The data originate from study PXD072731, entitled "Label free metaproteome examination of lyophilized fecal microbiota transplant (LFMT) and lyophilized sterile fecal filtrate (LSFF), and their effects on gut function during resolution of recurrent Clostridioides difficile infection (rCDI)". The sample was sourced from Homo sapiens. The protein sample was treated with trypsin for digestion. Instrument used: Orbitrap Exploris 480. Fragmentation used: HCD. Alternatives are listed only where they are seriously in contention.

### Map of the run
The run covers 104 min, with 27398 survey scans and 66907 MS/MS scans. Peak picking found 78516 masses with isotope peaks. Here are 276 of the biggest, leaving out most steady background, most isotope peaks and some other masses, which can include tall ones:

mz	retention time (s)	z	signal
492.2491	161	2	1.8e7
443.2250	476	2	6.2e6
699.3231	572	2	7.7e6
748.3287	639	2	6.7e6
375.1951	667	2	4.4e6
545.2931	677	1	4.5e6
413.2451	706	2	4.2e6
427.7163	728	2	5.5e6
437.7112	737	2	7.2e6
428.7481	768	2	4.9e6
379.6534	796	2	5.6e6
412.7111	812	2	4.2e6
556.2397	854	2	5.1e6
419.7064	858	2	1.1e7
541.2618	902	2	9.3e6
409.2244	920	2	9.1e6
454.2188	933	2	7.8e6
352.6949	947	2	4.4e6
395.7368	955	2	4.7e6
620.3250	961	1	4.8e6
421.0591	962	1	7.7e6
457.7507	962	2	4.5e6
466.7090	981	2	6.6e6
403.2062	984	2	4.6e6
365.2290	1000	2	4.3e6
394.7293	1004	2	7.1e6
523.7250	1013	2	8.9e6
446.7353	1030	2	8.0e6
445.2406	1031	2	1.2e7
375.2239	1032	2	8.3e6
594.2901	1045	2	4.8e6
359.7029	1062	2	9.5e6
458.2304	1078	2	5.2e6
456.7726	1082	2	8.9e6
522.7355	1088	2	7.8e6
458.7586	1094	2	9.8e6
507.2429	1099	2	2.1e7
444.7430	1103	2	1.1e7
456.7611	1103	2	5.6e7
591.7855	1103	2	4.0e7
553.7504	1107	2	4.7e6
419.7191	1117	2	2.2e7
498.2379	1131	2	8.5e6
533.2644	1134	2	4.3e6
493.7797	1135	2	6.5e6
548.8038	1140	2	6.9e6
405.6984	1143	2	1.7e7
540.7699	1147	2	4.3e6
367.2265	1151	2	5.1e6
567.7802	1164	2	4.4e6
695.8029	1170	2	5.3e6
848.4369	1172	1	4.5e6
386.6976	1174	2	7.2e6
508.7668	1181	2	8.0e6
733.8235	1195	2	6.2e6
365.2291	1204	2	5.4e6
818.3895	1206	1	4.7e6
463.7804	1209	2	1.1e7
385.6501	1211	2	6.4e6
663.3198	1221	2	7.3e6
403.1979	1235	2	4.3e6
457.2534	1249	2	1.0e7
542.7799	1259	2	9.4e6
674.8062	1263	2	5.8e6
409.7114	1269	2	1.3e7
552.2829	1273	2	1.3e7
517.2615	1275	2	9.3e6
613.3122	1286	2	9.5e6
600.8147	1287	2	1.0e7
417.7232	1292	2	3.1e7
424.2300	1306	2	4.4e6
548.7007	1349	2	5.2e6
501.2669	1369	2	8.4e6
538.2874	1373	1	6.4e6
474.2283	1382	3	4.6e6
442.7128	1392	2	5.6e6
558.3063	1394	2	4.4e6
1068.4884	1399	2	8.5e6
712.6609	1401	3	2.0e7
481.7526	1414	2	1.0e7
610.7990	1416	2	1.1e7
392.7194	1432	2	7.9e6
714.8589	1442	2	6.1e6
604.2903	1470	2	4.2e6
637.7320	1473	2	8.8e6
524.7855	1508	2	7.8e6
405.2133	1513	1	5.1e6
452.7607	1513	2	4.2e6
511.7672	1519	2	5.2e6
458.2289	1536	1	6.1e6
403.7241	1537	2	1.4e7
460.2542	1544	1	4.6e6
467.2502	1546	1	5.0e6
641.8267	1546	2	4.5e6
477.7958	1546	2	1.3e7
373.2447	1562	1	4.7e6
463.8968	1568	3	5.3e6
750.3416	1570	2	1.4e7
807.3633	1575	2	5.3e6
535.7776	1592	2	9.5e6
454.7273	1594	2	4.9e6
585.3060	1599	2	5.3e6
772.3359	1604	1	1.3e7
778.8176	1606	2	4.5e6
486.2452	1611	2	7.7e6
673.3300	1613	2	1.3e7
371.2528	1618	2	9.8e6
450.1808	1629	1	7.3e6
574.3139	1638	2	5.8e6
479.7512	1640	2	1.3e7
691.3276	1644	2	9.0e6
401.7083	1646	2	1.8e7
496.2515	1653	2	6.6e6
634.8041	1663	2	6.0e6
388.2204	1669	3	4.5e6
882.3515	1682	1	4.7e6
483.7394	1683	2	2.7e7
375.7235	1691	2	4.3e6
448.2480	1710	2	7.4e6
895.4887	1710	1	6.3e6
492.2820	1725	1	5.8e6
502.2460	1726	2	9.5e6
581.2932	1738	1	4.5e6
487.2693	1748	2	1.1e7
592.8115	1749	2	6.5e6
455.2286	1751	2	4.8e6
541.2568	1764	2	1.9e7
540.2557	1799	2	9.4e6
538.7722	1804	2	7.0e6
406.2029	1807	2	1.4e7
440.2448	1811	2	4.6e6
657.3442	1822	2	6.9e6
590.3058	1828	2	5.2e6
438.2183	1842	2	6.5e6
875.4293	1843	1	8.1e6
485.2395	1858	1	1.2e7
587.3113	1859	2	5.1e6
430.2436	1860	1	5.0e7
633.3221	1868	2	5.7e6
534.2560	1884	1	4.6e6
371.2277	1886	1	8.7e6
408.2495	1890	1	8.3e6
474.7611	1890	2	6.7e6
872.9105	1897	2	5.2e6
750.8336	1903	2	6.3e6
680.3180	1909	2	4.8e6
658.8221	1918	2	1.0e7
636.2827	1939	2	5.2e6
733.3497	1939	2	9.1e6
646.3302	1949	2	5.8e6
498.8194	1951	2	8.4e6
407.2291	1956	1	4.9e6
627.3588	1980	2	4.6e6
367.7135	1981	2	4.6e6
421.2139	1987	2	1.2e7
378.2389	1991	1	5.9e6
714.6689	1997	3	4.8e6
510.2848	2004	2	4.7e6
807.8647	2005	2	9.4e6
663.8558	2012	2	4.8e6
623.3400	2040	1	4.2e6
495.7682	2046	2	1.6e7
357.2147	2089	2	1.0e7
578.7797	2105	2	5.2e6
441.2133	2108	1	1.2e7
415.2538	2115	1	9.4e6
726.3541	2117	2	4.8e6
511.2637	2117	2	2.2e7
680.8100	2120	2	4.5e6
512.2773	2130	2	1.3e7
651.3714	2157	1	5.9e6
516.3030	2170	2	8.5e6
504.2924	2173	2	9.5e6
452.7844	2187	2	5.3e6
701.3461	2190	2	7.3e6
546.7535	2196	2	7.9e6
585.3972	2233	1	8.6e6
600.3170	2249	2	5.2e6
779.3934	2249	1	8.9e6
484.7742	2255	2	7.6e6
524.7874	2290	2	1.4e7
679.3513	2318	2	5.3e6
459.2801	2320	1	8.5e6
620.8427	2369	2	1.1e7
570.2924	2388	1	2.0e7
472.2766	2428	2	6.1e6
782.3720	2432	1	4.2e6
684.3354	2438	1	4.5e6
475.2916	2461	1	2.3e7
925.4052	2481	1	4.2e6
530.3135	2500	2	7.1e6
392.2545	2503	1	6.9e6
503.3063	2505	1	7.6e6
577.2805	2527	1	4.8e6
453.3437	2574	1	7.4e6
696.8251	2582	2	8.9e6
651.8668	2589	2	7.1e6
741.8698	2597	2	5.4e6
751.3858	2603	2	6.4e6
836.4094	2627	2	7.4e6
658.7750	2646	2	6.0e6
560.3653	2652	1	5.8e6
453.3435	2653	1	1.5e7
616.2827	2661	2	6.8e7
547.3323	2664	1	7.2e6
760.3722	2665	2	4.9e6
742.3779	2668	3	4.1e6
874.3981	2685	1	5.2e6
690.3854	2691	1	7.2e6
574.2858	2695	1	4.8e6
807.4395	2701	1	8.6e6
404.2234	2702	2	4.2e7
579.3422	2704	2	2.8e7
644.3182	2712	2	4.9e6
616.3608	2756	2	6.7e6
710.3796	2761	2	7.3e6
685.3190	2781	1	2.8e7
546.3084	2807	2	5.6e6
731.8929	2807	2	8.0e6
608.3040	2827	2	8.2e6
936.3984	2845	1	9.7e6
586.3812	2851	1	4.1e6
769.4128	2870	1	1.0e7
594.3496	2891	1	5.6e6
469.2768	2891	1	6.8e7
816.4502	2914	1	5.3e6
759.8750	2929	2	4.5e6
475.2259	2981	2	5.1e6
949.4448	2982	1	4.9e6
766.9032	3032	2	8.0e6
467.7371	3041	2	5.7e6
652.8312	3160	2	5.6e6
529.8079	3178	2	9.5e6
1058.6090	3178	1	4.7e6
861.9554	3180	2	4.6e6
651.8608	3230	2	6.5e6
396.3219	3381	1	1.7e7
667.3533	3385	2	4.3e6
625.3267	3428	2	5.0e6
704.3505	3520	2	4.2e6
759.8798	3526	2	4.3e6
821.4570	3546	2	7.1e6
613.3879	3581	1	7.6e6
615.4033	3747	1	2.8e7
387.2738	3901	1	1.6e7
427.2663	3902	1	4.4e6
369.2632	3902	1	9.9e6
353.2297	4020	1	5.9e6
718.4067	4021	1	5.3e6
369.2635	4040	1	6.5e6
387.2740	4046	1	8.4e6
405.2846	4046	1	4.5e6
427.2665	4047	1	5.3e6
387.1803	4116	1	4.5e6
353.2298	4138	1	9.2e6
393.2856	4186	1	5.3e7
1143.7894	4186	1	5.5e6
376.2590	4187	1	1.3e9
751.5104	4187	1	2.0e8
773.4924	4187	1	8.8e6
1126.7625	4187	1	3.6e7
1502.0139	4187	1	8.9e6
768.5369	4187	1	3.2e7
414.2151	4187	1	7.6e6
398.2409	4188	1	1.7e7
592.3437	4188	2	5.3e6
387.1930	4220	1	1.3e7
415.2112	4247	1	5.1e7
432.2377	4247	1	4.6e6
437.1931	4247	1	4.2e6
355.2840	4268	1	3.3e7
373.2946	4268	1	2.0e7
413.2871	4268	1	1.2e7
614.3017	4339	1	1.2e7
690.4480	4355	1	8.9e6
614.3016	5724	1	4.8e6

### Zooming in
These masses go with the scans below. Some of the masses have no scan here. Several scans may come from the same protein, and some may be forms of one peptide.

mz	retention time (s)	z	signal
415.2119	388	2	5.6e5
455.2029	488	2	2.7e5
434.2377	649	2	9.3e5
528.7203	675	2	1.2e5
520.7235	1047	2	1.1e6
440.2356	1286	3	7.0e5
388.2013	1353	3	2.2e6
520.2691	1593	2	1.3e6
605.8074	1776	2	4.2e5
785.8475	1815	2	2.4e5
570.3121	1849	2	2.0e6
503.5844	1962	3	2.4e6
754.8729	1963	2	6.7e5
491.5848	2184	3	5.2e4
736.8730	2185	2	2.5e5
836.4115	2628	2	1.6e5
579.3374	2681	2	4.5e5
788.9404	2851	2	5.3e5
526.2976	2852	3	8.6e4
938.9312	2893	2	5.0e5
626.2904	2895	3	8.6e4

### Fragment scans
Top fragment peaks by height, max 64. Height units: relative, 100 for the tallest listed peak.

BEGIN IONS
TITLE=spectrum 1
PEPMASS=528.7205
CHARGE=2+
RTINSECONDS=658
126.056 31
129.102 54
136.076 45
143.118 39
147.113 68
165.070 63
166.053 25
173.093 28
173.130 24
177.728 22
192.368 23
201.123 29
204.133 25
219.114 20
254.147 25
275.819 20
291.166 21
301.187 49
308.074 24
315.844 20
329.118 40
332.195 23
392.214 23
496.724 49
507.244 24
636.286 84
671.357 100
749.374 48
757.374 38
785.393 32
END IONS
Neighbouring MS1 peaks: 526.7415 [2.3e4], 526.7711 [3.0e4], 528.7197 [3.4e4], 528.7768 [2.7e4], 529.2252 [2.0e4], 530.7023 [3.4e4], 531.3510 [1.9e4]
Peak labels:
m/z 147.11: y1+ +K
m/z 204.13: y2+ +G
m/z 291.17: y3+ +S
m/z 392.21: y4+ +T
m/z 507.24: y5+ +D
m/z 636.29: y6+ +E
m/z 749.37: y7+ +I
m/z 308.07: b2+ +M(+15.99)C(+57.02)
m/z 129.10: y1-H2O+
m/z 496.72: p-CH4SO++
Assignment: M(+15.99)C(+57.02)IEDTSGK, confident
Protein: Sucrase-isomaltase, intestinal (SI, P14410)

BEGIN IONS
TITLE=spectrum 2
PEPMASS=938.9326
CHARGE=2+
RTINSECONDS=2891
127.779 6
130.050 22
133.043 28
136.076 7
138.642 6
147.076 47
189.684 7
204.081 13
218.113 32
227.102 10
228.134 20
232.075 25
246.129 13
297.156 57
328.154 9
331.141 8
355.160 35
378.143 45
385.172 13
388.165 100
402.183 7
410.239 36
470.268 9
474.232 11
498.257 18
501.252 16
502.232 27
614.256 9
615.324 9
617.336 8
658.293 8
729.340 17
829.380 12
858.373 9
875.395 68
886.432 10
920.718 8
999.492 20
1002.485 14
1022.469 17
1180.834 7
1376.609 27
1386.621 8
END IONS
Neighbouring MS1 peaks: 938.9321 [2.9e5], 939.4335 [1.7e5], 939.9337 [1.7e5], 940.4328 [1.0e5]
Peak labels:
m/z 147.08: y1+ +Q
m/z 218.11: y2+ +A
m/z 378.14: y3+ +C(+57.02)
m/z 875.40: y8+
m/z 1022.47: y9+ +F
m/z 1376.61: y12+ +PEQ
m/z 228.13: b2+ +IN
m/z 388.17: b3+ +C(+57.02)
m/z 501.25: b4+ +I
m/z 1002.49: b8+
m/z 1386.62: b12+
m/z 130.05: y1-NH3+
m/z 858.37: y8-NH3+
m/z 204.08: C(+57.02)A-CO internal
m/z 227.10: PE internal
m/z 232.08: C(+57.02)A internal
m/z 331.14: GIC(+57.02) internal
m/z 355.16: PEQ internal
m/z 385.17: PTEG internal
m/z 402.18: GIC(+57.02)A internal
m/z 474.23: QFPT internal
m/z 498.26: PTEGI internal
m/z 502.23: PEQF internal
m/z 133.04: C(cam) immonium
Assignment: INC(+57.02)IPEQFPTEGIC(+57.02)AQ, confident
Protein: Sucrase-isomaltase, intestinal (SI, P14410)

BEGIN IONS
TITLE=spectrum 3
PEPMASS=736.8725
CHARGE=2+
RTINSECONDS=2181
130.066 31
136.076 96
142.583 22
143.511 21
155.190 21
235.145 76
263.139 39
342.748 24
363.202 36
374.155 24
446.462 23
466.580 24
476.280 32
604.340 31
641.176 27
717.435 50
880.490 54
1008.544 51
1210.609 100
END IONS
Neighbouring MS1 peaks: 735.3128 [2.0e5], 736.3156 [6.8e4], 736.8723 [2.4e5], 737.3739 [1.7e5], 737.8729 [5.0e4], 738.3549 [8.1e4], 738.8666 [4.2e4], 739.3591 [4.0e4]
Peak labels:
m/z 363.20: y3+ +STR
m/z 476.28: y4+ +I
m/z 604.34: y5+ +Q
m/z 717.44: y6+ +L
m/z 880.49: y7+ +Y
m/z 1008.54: y8+ +Q
m/z 1210.61: y10+ +SD
m/z 263.14: b2+ +VY
m/z 235.15: a2+
m/z 136.08: Y immonium
Assignment: VYSDQYLQISTR, confident
Protein: Sucrase-isomaltase, intestinal (SI, P14410)

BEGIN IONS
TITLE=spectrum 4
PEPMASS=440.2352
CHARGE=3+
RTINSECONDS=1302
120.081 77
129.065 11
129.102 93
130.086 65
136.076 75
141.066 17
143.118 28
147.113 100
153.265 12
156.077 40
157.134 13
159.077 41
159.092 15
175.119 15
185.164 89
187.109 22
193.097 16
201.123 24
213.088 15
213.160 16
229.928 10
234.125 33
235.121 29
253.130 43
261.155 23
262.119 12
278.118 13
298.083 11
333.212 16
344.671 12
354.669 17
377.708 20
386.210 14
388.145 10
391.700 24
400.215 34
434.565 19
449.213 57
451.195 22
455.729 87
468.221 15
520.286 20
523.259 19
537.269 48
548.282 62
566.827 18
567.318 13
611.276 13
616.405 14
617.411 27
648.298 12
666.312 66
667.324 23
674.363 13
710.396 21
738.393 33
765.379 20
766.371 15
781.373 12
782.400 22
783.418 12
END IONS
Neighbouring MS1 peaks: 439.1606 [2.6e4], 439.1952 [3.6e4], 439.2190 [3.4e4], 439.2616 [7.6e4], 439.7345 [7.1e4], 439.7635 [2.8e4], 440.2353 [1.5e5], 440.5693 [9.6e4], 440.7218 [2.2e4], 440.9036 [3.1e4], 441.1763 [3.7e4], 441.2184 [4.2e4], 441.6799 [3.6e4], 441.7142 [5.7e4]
Peak labels:
m/z 147.11: y1+ +K
m/z 674.36: y5+
m/z 386.21: y6++ +P
m/z 449.21: b3+ +RYE
m/z 548.28: b4+ +V
m/z 782.40: b6+ +PH
m/z 391.70: b6++
m/z 455.73: b7++ +Q
m/z 129.10: y1-H2O+
m/z 130.09: y1-NH3+
m/z 520.29: a4+
m/z 136.08: Y immonium
Assignment: RYEVPHQYVK, confident
Protein: Sucrase-isomaltase, intestinal (SI, P14410)

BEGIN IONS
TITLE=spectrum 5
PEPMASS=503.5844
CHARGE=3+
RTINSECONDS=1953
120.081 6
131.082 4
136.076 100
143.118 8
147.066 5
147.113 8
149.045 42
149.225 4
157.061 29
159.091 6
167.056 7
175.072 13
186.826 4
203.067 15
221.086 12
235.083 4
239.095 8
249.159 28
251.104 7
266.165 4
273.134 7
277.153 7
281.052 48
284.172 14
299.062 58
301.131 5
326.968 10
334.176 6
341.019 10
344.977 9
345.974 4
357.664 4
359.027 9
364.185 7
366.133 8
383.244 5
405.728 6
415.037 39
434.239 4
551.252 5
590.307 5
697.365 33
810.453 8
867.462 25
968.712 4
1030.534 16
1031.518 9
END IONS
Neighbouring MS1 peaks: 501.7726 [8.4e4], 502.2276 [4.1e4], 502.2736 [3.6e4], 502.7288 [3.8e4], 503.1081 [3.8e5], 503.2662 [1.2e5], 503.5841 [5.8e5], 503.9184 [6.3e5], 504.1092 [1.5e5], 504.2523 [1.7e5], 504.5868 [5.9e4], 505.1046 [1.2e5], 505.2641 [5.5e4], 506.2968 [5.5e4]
Peak labels:
m/z 147.11: y1+ +K
m/z 284.17: y2+ +H
m/z 383.24: y3+ +V
m/z 697.37: y6+ +GEQ
m/z 810.45: y7+ +I
m/z 405.73: y7++
m/z 867.46: y8+ +G
m/z 434.24: y8++
m/z 1030.53: y9+ +Y
m/z 203.07: b2+ +SD
m/z 366.13: b3+ +Y
m/z 175.07: a2+
m/z 334.18: IYG internal
m/z 136.08: Y immonium
Assignment: SDYIYGIGEQVHK, confident
Protein: Sucrase-isomaltase, intestinal (SI, P14410)

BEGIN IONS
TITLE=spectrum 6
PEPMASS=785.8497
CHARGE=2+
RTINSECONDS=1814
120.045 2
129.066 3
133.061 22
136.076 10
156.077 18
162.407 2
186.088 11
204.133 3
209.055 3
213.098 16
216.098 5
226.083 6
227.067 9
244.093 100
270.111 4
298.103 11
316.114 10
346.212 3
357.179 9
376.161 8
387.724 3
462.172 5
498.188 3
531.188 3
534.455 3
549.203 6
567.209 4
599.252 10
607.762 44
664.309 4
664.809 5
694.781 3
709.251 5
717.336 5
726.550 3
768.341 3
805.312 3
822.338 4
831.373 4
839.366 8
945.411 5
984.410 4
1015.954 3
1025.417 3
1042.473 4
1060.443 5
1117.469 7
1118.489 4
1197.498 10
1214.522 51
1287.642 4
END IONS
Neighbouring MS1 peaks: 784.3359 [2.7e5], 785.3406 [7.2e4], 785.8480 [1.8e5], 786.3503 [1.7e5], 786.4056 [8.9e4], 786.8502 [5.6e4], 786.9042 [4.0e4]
Peak labels:
m/z 156.08: y1+ +H
m/z 213.10: y2+ +G
m/z 376.16: y3+ +Y
m/z 717.34: y6+ +NNL
m/z 831.37: y7+ +N
m/z 945.41: y8+ +N
m/z 1060.44: y9+ +D
m/z 1117.47: y10+ +G
m/z 1214.52: y11+ +P
m/z 607.76: y11++
m/z 664.31: y12++ +L
m/z 244.09: b2+ +DQ
m/z 357.18: b3+ +L
m/z 1197.50: y11-NH3+
m/z 599.25: y11-NH3++
m/z 226.08: b2-H2O+
m/z 227.07: b2-NH3+
m/z 216.10: a2+
m/z 270.11: PGD internal
m/z 136.08: Y immonium
m/z 664.81: y12++ iso1
Assignment: DQLPGDNNNNLYGH, confident
Protein: Sucrase-isomaltase, intestinal (SI, P14410)

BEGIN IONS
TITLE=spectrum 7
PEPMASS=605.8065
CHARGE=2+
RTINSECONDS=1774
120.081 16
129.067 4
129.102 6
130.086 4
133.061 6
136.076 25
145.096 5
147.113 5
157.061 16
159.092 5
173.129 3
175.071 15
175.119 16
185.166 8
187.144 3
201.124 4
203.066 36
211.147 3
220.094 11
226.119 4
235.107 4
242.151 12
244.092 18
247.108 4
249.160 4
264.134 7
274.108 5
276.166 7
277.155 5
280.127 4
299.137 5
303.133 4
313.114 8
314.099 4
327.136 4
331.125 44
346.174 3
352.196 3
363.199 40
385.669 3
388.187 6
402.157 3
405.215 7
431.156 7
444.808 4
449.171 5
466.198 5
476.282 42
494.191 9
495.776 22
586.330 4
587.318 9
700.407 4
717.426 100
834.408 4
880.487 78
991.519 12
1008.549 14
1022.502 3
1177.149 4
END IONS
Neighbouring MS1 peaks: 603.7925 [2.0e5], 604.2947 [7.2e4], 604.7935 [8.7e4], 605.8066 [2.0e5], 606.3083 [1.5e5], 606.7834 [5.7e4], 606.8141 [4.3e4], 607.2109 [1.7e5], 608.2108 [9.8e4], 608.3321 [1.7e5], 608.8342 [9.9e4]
Relative to scan 3, this peptide measures about 262.13 Da lighter. The peaks in common include that scan's y3+, y4+, y6+, y7+ and y8+.
Peak labels:
m/z 175.12: y1+ +R
m/z 276.17: y2+ +T
m/z 363.20: y3+ +S
m/z 476.28: y4+ +I
m/z 717.43: y6+ +LQ
m/z 880.49: y7+ +Y
m/z 1008.55: y8+ +Q
m/z 203.07: b2+ +SD
m/z 331.13: b3+ +Q
m/z 494.19: b4+ +Y
m/z 346.17: y3-NH3+
m/z 586.33: y5-H2O+
m/z 587.32: y5-NH3+
m/z 700.41: y6-NH3+
m/z 991.52: y8-NH3+
m/z 495.78: y8-H2O++
m/z 313.11: b3-H2O+
m/z 314.10: b3-NH3+
m/z 175.07: a2+
m/z 303.13: a3+
m/z 173.13: IS-CO internal
m/z 201.12: IS internal
m/z 242.15: LQ internal
m/z 244.09: DQ internal
m/z 249.16: YL-CO internal
m/z 277.16: YL internal
m/z 405.22: QYL internal
m/z 136.08: Y immonium
Assignment: SDQYLQISTR, confident
Protein: Sucrase-isomaltase, intestinal (SI, P14410)

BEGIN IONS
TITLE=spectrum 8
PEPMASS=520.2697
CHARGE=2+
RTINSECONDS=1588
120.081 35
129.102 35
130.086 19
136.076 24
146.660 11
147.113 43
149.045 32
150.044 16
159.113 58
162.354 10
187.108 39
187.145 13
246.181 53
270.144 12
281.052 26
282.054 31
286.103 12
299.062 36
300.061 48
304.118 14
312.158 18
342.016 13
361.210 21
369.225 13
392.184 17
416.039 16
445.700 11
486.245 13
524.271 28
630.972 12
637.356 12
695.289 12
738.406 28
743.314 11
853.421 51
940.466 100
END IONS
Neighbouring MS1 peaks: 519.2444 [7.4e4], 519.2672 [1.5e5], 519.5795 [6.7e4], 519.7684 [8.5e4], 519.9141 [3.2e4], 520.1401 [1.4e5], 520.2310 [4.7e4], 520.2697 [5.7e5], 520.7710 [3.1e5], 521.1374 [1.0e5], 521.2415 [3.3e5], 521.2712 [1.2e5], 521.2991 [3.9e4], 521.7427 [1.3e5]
Peak labels:
m/z 147.11: y1+ +K
m/z 246.18: y2+ +V
m/z 361.21: y3+ +D
m/z 524.27: y4+ +Y
m/z 637.36: y5+ +L
m/z 738.41: y6+ +T
m/z 853.42: y7+ +D
m/z 940.47: y8+ +S
m/z 187.11: b2+ +VS
m/z 129.10: y1-H2O+
m/z 130.09: y1-NH3+
m/z 159.11: a2+
m/z 392.18: LYD internal
m/z 136.08: Y immonium
Assignment: VSDTLYDVK, confident
Protein: Sucrase-isomaltase, intestinal (SI, P14410)

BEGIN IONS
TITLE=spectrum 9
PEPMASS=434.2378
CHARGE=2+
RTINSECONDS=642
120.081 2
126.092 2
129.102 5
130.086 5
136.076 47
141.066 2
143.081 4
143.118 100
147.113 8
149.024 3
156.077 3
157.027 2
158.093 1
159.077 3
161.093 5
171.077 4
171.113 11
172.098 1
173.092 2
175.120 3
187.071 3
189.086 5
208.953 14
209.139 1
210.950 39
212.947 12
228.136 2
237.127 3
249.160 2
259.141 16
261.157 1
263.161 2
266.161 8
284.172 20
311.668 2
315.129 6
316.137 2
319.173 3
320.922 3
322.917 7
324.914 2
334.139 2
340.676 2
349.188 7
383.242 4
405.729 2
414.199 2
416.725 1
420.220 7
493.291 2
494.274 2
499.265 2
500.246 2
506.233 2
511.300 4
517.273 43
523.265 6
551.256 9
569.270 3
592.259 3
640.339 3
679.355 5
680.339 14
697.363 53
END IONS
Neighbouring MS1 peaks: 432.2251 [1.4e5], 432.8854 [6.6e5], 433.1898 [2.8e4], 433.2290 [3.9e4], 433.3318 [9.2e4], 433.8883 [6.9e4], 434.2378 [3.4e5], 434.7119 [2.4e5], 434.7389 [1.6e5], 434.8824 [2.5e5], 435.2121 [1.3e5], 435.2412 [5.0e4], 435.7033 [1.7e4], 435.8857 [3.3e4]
Against scan 5, the neutral mass is about 641.27 Da lighter. The peaks in common include scan 5's y1+, y2+, y3+, y6+ and y7++.
Peak labels:
m/z 147.11: y1+ +K
m/z 284.17: y2+ +H
m/z 383.24: y3+ +V
m/z 511.30: y4+ +Q
m/z 640.34: y5+ +E
m/z 697.36: y6+ +G
m/z 349.19: y6++
m/z 405.73: y7++ +I
m/z 171.11: b2+ +GI
m/z 228.14: b3+ +G
m/z 129.10: y1-H2O+
m/z 130.09: y1-NH3+
m/z 266.16: y2-H2O+
m/z 493.29: y4-H2O+
m/z 494.27: y4-NH3+
m/z 311.67: y5-H2O++
m/z 679.36: y6-H2O+
m/z 680.34: y6-NH3+
m/z 340.68: y6-NH3++
m/z 143.12: a2+
m/z 159.08: GE-CO internal
m/z 187.07: GE internal
m/z 315.13: GEQ internal
m/z 414.20: GEQV internal
Assignment: GIGEQVHK, confident
Protein: Sucrase-isomaltase, intestinal (SI, P14410)

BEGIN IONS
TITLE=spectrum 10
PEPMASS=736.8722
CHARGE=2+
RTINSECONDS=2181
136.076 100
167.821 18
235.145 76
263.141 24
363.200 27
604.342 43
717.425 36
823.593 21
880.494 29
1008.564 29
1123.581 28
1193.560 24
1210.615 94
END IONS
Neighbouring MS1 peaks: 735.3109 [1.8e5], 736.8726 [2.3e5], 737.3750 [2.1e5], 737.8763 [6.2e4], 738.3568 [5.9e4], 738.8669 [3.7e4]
Same precursor as scan 3 and at about the same time. Shared peaks include scan 3's b2+, y3+, y5+, y6+, y7+, y8+ and y10+.
Peak labels:
m/z 363.20: y3+ +STR
m/z 604.34: y5+ +QI
m/z 717.43: y6+ +L
m/z 880.49: y7+ +Y
m/z 1008.56: y8+ +Q
m/z 1123.58: y9+ +D
m/z 1210.62: y10+ +S
m/z 263.14: b2+ +VY
m/z 235.15: a2+
m/z 136.08: Y immonium
Assignment: VYSDQYLQISTR, confident
Protein: Sucrase-isomaltase, intestinal (SI, P14410)

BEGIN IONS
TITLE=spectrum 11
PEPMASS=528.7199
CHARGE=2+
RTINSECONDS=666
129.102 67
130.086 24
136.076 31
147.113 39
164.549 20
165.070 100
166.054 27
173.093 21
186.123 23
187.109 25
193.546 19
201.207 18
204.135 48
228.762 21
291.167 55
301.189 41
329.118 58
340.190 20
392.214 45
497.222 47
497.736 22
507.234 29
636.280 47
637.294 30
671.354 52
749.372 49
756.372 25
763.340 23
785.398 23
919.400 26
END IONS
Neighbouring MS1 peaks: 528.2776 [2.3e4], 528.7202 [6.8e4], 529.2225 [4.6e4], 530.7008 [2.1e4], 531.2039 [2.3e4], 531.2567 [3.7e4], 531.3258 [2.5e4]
The same precursor as scan 1 and at about the same time. The peaks in common include that scan's y1+, y2+, y3+, y4+, y5+, y6+ and y7+.
Peak labels:
m/z 147.11: y1+ +K
m/z 204.14: y2+ +G
m/z 291.17: y3+ +S
m/z 392.21: y4+ +T
m/z 507.23: y5+ +D
m/z 636.28: y6+ +E
m/z 749.37: y7+ +I
m/z 129.10: y1-H2O+
m/z 130.09: y1-NH3+
m/z 186.12: y2-H2O+
m/z 187.11: y2-NH3+
Assignment: M(+15.99)C(+57.02)IEDTSGK, confident
Protein: Sucrase-isomaltase, intestinal (SI, P14410)

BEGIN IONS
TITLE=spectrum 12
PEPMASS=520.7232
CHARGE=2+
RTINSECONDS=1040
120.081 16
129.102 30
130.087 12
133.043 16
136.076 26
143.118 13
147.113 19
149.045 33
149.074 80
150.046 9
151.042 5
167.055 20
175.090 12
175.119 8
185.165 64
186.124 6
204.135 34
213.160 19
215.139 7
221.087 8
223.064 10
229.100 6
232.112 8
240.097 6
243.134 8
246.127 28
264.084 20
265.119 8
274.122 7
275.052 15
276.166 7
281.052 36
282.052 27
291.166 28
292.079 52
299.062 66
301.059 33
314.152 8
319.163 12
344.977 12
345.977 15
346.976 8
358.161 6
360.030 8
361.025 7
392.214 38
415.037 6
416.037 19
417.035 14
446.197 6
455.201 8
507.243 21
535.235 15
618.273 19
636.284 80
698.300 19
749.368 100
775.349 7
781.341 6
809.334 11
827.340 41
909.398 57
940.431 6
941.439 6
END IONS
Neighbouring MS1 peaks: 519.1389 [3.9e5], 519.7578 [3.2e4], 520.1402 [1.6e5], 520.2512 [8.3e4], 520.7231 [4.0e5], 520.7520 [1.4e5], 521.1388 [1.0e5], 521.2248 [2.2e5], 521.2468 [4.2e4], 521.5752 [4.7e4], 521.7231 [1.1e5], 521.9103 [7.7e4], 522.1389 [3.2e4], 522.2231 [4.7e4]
Relative to scan 11, this peptide measures about 15.99 Da lighter. Recurring here: scan 11's y1+, y2+, y3+, y4+, y5+, y6+ and y7+.
Peak labels:
m/z 147.11: y1+ +K
m/z 204.14: y2+ +G
m/z 291.17: y3+ +S
m/z 392.21: y4+ +T
m/z 507.24: y5+ +D
m/z 636.28: y6+ +E
m/z 749.37: y7+ +I
m/z 909.40: y8+ +C(+57.02)
m/z 455.20: y8++
m/z 292.08: b2+ +MC(+57.02)
m/z 129.10: y1-H2O+
m/z 130.09: y1-NH3+
m/z 186.12: y2-H2O+
m/z 618.27: y6-H2O+
m/z 446.20: y8-H2O++
m/z 264.08: a2+
m/z 358.16: IED internal
m/z 133.04: C(cam) immonium
Assignment: MC(+57.02)IEDTSGK, confident
Protein: Sucrase-isomaltase, intestinal (SI, P14410)

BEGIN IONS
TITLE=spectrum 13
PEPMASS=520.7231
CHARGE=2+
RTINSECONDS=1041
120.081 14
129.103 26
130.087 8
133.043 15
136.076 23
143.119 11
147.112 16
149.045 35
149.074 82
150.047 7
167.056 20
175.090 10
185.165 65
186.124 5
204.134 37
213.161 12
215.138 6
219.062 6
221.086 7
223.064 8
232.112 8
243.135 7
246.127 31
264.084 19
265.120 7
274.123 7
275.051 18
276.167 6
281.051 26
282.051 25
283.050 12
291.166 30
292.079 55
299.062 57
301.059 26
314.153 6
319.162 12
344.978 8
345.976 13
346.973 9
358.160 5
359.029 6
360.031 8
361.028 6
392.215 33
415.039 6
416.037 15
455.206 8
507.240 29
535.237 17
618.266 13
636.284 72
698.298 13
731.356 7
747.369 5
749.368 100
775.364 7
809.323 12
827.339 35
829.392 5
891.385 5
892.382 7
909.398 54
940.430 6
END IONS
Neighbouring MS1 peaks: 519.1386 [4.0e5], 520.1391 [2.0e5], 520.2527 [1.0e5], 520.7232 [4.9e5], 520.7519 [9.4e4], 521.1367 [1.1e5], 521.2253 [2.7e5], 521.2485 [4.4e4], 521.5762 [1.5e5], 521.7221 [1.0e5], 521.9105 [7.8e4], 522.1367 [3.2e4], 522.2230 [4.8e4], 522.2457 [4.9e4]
Same precursor as scan 12 and at about the same time. Shared peaks include that scan's y2+, y3+, y4+, y5+, y6+, y7+, y8+ and y8++.
Peak labels:
m/z 147.11: y1+ +K
m/z 204.13: y2+ +G
m/z 291.17: y3+ +S
m/z 392.22: y4+ +T
m/z 507.24: y5+ +D
m/z 636.28: y6+ +E
m/z 749.37: y7+ +I
m/z 909.40: y8+ +C(+57.02)
m/z 455.21: y8++
m/z 292.08: b2+ +MC(+57.02)
m/z 129.10: y1-H2O+
m/z 130.09: y1-NH3+
m/z 186.12: y2-H2O+
m/z 731.36: y7-H2O+
m/z 891.39: y8-H2O+
m/z 264.08: a2+
m/z 358.16: IED internal
m/z 133.04: C(cam) immonium
Assignment: MC(+57.02)IEDTSGK, confident
Protein: Sucrase-isomaltase, intestinal (SI, P14410)

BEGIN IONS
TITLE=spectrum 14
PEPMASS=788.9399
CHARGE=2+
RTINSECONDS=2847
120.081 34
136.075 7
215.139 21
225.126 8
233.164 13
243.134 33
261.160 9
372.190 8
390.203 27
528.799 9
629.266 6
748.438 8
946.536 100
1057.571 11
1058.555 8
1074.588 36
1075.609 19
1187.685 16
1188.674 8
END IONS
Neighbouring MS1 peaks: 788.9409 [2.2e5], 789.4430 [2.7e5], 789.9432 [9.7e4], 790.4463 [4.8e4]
Peak labels:
m/z 748.44: y6+
m/z 946.54: y8+ +PT
m/z 1074.59: y9+ +Q
m/z 1187.69: y10+ +I
m/z 243.13: b2+ +EI
m/z 390.20: b3+ +F
m/z 1057.57: y9-NH3+
m/z 528.80: y9-H2O++
m/z 225.13: b2-H2O+
m/z 372.19: b3-H2O+
m/z 215.14: a2+
m/z 233.16: IF-CO internal
m/z 261.16: IF internal
m/z 120.08: F immonium
m/z 136.08: Y immonium
Assignment: EIFIQPTPIVTYR, probable
Protein: Sucrase-isomaltase, intestinal (SI, P14410)

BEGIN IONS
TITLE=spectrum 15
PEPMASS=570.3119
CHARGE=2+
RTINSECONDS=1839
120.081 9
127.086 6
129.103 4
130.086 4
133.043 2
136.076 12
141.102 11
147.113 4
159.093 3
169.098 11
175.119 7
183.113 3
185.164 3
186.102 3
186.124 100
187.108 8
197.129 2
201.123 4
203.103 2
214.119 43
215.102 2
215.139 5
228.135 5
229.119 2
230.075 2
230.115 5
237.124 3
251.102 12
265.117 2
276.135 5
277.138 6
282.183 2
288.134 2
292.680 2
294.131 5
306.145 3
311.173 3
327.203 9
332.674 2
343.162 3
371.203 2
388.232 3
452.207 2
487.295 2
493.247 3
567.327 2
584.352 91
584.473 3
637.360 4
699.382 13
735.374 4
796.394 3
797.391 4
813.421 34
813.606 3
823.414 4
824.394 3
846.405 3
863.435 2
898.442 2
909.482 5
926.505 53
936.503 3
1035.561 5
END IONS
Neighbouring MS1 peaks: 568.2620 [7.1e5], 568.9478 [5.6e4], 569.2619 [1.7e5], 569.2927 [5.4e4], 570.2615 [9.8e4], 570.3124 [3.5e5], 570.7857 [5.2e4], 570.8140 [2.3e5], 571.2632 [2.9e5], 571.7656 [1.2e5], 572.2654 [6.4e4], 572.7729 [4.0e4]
Peak labels:
m/z 175.12: y1+ +R
m/z 388.23: y3+ +NV
m/z 487.30: y4+ +V
m/z 584.35: y5+ +P
m/z 292.68: y5++
m/z 699.38: y6+ +D
m/z 813.42: y7+ +N
m/z 926.51: y8+ +L
m/z 214.12: b2+ +NV
m/z 327.20: b3+ +L
m/z 371.20: y3-NH3+
m/z 567.33: y5-NH3+
m/z 796.39: y7-NH3+
m/z 909.48: y8-NH3+
m/z 735.37: b7-NH3+
m/z 186.12: a2+
m/z 197.13: PV internal
m/z 228.14: LN internal
m/z 230.08: ND internal
m/z 311.17: PVN internal
m/z 343.16: LND internal
Assignment: NVLNDPVNVR, confident
Protein: Sucrase-isomaltase, intestinal (SI, P14410)

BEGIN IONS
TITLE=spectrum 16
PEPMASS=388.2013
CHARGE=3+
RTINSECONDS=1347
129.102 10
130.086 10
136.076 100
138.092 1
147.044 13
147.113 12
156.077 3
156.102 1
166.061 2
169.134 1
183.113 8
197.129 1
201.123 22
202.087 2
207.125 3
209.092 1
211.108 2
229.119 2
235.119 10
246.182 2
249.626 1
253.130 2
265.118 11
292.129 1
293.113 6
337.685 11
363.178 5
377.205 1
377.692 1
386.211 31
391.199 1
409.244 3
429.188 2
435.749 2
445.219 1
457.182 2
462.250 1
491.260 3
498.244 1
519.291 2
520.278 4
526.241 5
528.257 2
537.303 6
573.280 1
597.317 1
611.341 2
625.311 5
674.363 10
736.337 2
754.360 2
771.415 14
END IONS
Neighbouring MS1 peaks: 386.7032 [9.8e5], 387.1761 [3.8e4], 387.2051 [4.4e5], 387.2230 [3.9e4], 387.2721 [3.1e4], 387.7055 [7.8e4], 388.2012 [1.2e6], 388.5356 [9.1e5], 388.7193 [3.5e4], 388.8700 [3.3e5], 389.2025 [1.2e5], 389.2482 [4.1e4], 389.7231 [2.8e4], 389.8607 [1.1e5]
Against scan 4, this peptide measures about 156.10 Da lighter. Recurring here: that scan's y1+, y5+ and y6++. Shifted by that mass: scan 4's b3+ to 293.11 (b2+ here).
Peak labels:
m/z 147.11: y1+ +K
m/z 246.18: y2+ +V
m/z 409.24: y3+ +Y
m/z 537.30: y4+ +Q
m/z 674.36: y5+ +H
m/z 337.69: y5++
m/z 771.42: y6+ +P
m/z 386.21: y6++
m/z 435.75: y7++ +V
m/z 293.11: b2+ +YE
m/z 129.10: y1-H2O+
m/z 130.09: y1-NH3+
m/z 519.29: y4-H2O+
m/z 520.28: y4-NH3+
m/z 491.26: y8-H2O++
m/z 736.34: b6-H2O+
m/z 265.12: a2+
m/z 169.13: VP-CO internal
m/z 197.13: VP internal
m/z 201.12: EV-CO internal
m/z 207.13: PH-CO internal
m/z 211.11: EV-H2O internal
m/z 229.12: EV internal
m/z 235.12: PH internal
m/z 292.13: QY internal
m/z 363.18: PHQ internal
m/z 391.20: QYV internal
m/z 429.19: HQY internal
m/z 462.25: VPHQ internal
m/z 526.24: PHQY internal
m/z 528.26: HQYV internal
m/z 625.31: PHQYV internal
m/z 136.08: Y immonium
Assignment: YEVPHQYVK, confident
Protein: Sucrase-isomaltase, intestinal (SI, P14410)

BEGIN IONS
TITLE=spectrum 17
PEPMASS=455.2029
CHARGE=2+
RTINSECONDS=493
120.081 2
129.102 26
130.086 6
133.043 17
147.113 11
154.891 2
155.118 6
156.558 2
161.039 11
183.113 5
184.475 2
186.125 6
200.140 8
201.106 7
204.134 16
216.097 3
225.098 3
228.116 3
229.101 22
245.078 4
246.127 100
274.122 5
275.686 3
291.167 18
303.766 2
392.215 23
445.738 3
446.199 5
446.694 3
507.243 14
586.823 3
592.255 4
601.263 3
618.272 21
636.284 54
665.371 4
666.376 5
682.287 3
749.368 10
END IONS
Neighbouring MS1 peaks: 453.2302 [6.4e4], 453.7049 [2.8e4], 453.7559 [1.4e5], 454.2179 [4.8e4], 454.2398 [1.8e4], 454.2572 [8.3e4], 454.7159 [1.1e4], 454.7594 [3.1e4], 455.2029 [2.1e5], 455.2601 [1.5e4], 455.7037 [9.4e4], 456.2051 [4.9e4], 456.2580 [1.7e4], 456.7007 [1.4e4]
Relative to scan 13, this peptide measures about 131.04 Da lighter. Recurring here: that scan's y1+, y2+, y3+, y4+, y5+, y6+ and y7+.
Peak labels:
m/z 147.11: y1+ +K
m/z 204.13: y2+ +G
m/z 291.17: y3+ +S
m/z 392.22: y4+ +T
m/z 507.24: y5+ +D
m/z 636.28: y6+ +E
m/z 749.37: y7+ +I
m/z 274.12: b2+ +C(+57.02)I
m/z 129.10: y1-H2O+
m/z 130.09: y1-NH3+
m/z 186.13: y2-H2O+
m/z 618.27: y6-H2O+
m/z 133.04: a1+
m/z 246.13: a2+
m/z 446.20: p-H2O++
m/z 446.69: p-NH3++
m/z 245.08: ED internal
Assignment: C(+57.02)IEDTSGK, confident
Protein: Sucrase-isomaltase, intestinal (SI, P14410) (or a close relative)

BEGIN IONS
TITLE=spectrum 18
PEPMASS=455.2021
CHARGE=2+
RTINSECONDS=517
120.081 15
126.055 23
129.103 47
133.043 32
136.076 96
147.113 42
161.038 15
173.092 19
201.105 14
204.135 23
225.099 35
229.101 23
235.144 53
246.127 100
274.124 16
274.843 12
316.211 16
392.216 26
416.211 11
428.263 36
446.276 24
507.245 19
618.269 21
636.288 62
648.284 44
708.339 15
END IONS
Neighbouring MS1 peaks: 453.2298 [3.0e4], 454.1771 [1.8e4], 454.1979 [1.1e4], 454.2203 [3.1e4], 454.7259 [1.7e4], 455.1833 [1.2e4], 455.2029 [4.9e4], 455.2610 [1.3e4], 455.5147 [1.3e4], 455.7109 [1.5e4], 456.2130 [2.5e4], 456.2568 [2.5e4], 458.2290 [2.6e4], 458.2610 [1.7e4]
Same precursor as scan 17 and at about the same time. The peaks in common include that scan's b2+, y1+, y2+, y4+, y5+ and y6+.
Peak labels:
m/z 147.11: y1+ +K
m/z 204.14: y2+ +G
m/z 392.22: y4+ +TS
m/z 507.25: y5+ +D
m/z 636.29: y6+ +E
m/z 274.12: b2+ +C(+57.02)I
m/z 129.10: y1-H2O+
m/z 618.27: y6-H2O+
m/z 133.04: a1+
m/z 246.13: a2+
Assignment: C(+57.02)IEDTSGK, confident
Protein: Sucrase-isomaltase, intestinal (SI, P14410) (or a close relative)

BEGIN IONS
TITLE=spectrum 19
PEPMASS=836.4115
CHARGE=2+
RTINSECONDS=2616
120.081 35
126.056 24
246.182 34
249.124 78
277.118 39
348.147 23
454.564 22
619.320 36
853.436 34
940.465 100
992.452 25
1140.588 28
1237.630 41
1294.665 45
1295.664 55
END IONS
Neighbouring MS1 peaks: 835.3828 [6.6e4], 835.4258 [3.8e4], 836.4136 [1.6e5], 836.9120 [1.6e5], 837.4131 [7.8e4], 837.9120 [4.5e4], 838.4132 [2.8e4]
Relative to scan 8, this peptide measures about 632.28 Da heavier. Shared peaks include scan 8's y2+, y7+ and y8+.
Peak labels:
m/z 246.18: y2+ +VK
m/z 853.44: y7+
m/z 940.47: y8+ +S
m/z 1140.59: y10+ +TV
m/z 1237.63: y11+ +P
m/z 619.32: y11++
m/z 1294.67: y12+ +G
m/z 277.12: b2+ +EF
m/z 249.12: a2+
m/z 120.08: F immonium
m/z 1295.66: y12+ iso1
Assignment: EFTGPTVSDTLYDVK, confident
Protein: Sucrase-isomaltase, intestinal (SI, P14410)

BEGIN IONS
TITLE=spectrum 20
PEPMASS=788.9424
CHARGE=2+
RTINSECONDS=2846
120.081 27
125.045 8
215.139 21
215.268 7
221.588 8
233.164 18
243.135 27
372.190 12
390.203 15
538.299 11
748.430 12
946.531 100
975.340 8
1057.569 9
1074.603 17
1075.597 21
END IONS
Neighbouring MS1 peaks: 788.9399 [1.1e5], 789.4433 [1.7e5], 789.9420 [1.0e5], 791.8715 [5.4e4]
The same precursor as scan 14 and at about the same time. The peaks in common include scan 14's b2+, b3+, y6+, y8+ and y9+.
Peak labels:
m/z 538.30: y4+
m/z 748.43: y6+ +PI
m/z 946.53: y8+ +PT
m/z 1074.60: y9+ +Q
m/z 243.14: b2+ +EI
m/z 390.20: b3+ +F
m/z 1057.57: y9-NH3+
m/z 372.19: b3-H2O+
m/z 215.14: a2+
m/z 120.08: F immonium
Assignment: EIFIQPTPIVTYR, confident
Protein: Sucrase-isomaltase, intestinal (SI, P14410)

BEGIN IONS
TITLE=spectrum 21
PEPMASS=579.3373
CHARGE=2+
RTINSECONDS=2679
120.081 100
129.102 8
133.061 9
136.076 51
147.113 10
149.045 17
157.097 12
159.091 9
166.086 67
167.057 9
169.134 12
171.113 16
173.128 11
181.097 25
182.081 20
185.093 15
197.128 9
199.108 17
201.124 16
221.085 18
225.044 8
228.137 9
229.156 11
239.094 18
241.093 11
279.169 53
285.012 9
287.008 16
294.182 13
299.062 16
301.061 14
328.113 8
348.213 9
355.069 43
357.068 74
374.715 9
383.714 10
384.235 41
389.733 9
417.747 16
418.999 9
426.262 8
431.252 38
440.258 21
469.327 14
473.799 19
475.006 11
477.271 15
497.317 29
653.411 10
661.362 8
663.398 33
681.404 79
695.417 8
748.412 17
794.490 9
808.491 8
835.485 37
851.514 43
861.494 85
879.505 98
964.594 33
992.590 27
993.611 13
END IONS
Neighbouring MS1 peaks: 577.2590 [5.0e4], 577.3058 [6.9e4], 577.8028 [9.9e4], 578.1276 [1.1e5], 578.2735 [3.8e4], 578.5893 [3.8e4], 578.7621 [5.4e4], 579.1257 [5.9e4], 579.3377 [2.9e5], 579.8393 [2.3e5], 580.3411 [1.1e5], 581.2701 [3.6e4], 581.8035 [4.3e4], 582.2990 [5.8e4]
Peak labels:
m/z 166.09: y1+ +F
m/z 279.17: y2+ +L
m/z 477.27: y4+ +PT
m/z 661.36: y6+ +PS
m/z 228.14: b2+ +LN
m/z 384.24: b3+ +R
m/z 497.32: b4+ +I
m/z 681.40: b6+ +PS
m/z 389.73: b7++ +P
m/z 879.51: b8+ +T
m/z 440.26: b8++
m/z 992.59: b9+ +L
m/z 663.40: b6-H2O+
m/z 861.49: b8-H2O+
m/z 431.25: b8-H2O++
m/z 469.33: a4+
m/z 653.41: a6+
m/z 851.51: a8+
m/z 964.59: a9+
m/z 157.10: PS-CO internal
m/z 171.11: PT-CO internal
m/z 181.10: PT-H2O internal
m/z 185.09: PS internal
m/z 199.11: PT internal
m/z 120.08: F immonium
Assignment: LNRIPSPTLF, confident
Protein: Sucrase-isomaltase, intestinal (SI, P14410)

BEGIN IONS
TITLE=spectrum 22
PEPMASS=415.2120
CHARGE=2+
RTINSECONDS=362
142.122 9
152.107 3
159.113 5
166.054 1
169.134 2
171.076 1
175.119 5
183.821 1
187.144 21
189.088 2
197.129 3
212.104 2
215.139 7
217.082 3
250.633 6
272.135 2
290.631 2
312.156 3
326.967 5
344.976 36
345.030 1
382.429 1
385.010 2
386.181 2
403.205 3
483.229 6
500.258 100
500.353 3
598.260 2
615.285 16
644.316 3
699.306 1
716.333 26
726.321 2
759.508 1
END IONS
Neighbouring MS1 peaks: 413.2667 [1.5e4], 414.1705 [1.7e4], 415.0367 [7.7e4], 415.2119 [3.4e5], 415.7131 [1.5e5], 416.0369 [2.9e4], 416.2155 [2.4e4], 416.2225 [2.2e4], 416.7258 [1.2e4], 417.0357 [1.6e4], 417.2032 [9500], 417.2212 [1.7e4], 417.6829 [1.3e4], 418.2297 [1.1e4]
Peak labels:
m/z 175.12: y1+ +R
m/z 403.21: y3+ +NN
m/z 500.26: y4+ +P
m/z 250.63: y4++
m/z 615.29: y5+ +D
m/z 716.33: y6+ +T
m/z 215.14: b2+ +IT
m/z 272.14: y2-NH3+
m/z 386.18: y3-NH3+
m/z 483.23: y4-NH3+
m/z 598.26: y5-NH3+
m/z 699.31: y6-NH3+
m/z 197.13: b2-H2O+
m/z 312.16: b3-H2O+
m/z 187.14: a2+
m/z 189.09: TD-CO internal
m/z 212.10: PN internal
m/z 217.08: TD internal
Assignment: ITDPNNR, confident
Protein: Sucrase-isomaltase, intestinal (SI, P14410)

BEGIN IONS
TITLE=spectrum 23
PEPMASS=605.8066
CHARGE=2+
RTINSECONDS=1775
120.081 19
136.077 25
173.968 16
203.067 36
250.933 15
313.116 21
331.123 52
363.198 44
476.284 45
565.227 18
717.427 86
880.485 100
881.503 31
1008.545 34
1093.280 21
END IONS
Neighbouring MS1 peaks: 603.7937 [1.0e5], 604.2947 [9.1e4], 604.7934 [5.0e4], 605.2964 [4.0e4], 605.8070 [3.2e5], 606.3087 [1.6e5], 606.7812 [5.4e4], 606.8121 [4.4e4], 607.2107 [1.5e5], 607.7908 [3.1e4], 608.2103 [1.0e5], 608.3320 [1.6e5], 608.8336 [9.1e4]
Same precursor as scan 7 and at about the same time. Recurring here: that scan's b2+, b3+, y3+, y4+, y6+, y7+ and y8+.
Peak labels:
m/z 363.20: y3+ +STR
m/z 476.28: y4+ +I
m/z 717.43: y6+ +LQ
m/z 880.49: y7+ +Y
m/z 1008.55: y8+ +Q
m/z 203.07: b2+ +SD
m/z 331.12: b3+ +Q
m/z 313.12: b3-H2O+
m/z 136.08: Y immonium
Assignment: SDQYLQISTR, confident
Protein: Sucrase-isomaltase, intestinal (SI, P14410)

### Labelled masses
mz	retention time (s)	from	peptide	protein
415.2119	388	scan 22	ITDPNNR	SI
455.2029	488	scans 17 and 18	C(+57.02)IEDTSGK	SI (or a close relative)
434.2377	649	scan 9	GIGEQVHK	SI
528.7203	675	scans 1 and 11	M(+15.99)C(+57.02)IEDTSGK	SI
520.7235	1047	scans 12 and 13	MC(+57.02)IEDTSGK	SI
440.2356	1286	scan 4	RYEVPHQYVK	SI
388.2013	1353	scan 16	YEVPHQYVK	SI
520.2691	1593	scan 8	VSDTLYDVK	SI
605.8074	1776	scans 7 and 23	SDQYLQISTR	SI
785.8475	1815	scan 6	DQLPGDNNNNLYGH	SI
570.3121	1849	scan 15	NVLNDPVNVR	SI
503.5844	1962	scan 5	SDYIYGIGEQVHK	SI
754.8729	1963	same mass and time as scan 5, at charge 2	SDYIYGIGEQVHK	SI
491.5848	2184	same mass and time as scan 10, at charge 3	VYSDQYLQISTR	SI
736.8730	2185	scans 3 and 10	VYSDQYLQISTR	SI
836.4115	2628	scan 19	EFTGPTVSDTLYDVK	SI
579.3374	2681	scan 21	LNRIPSPTLF	SI
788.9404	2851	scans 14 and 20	EIFIQPTPIVTYR	SI
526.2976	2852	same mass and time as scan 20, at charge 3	EIFIQPTPIVTYR	SI
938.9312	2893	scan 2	INC(+57.02)IPEQFPTEGIC(+57.02)AQ	SI
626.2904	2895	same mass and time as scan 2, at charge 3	INC(+57.02)IPEQFPTEGIC(+57.02)AQ	SI

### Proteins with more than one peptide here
- Scans 1, 2, 3, 4, 5, 6, 7, 8, 9, 10, 11, 12, 13, 14, 15, 16, 17, 18, 19, 20, 21, 22 and 23: 16 peptides of Sucrase-isomaltase, intestinal (SI, P14410). These scans cover residues 65-90, 130-139, 162-193, 221-232, 235-247, 264-277, 282-290 and 303-315 of its 1827 residues. 1 of the peptides could also come from a close relative.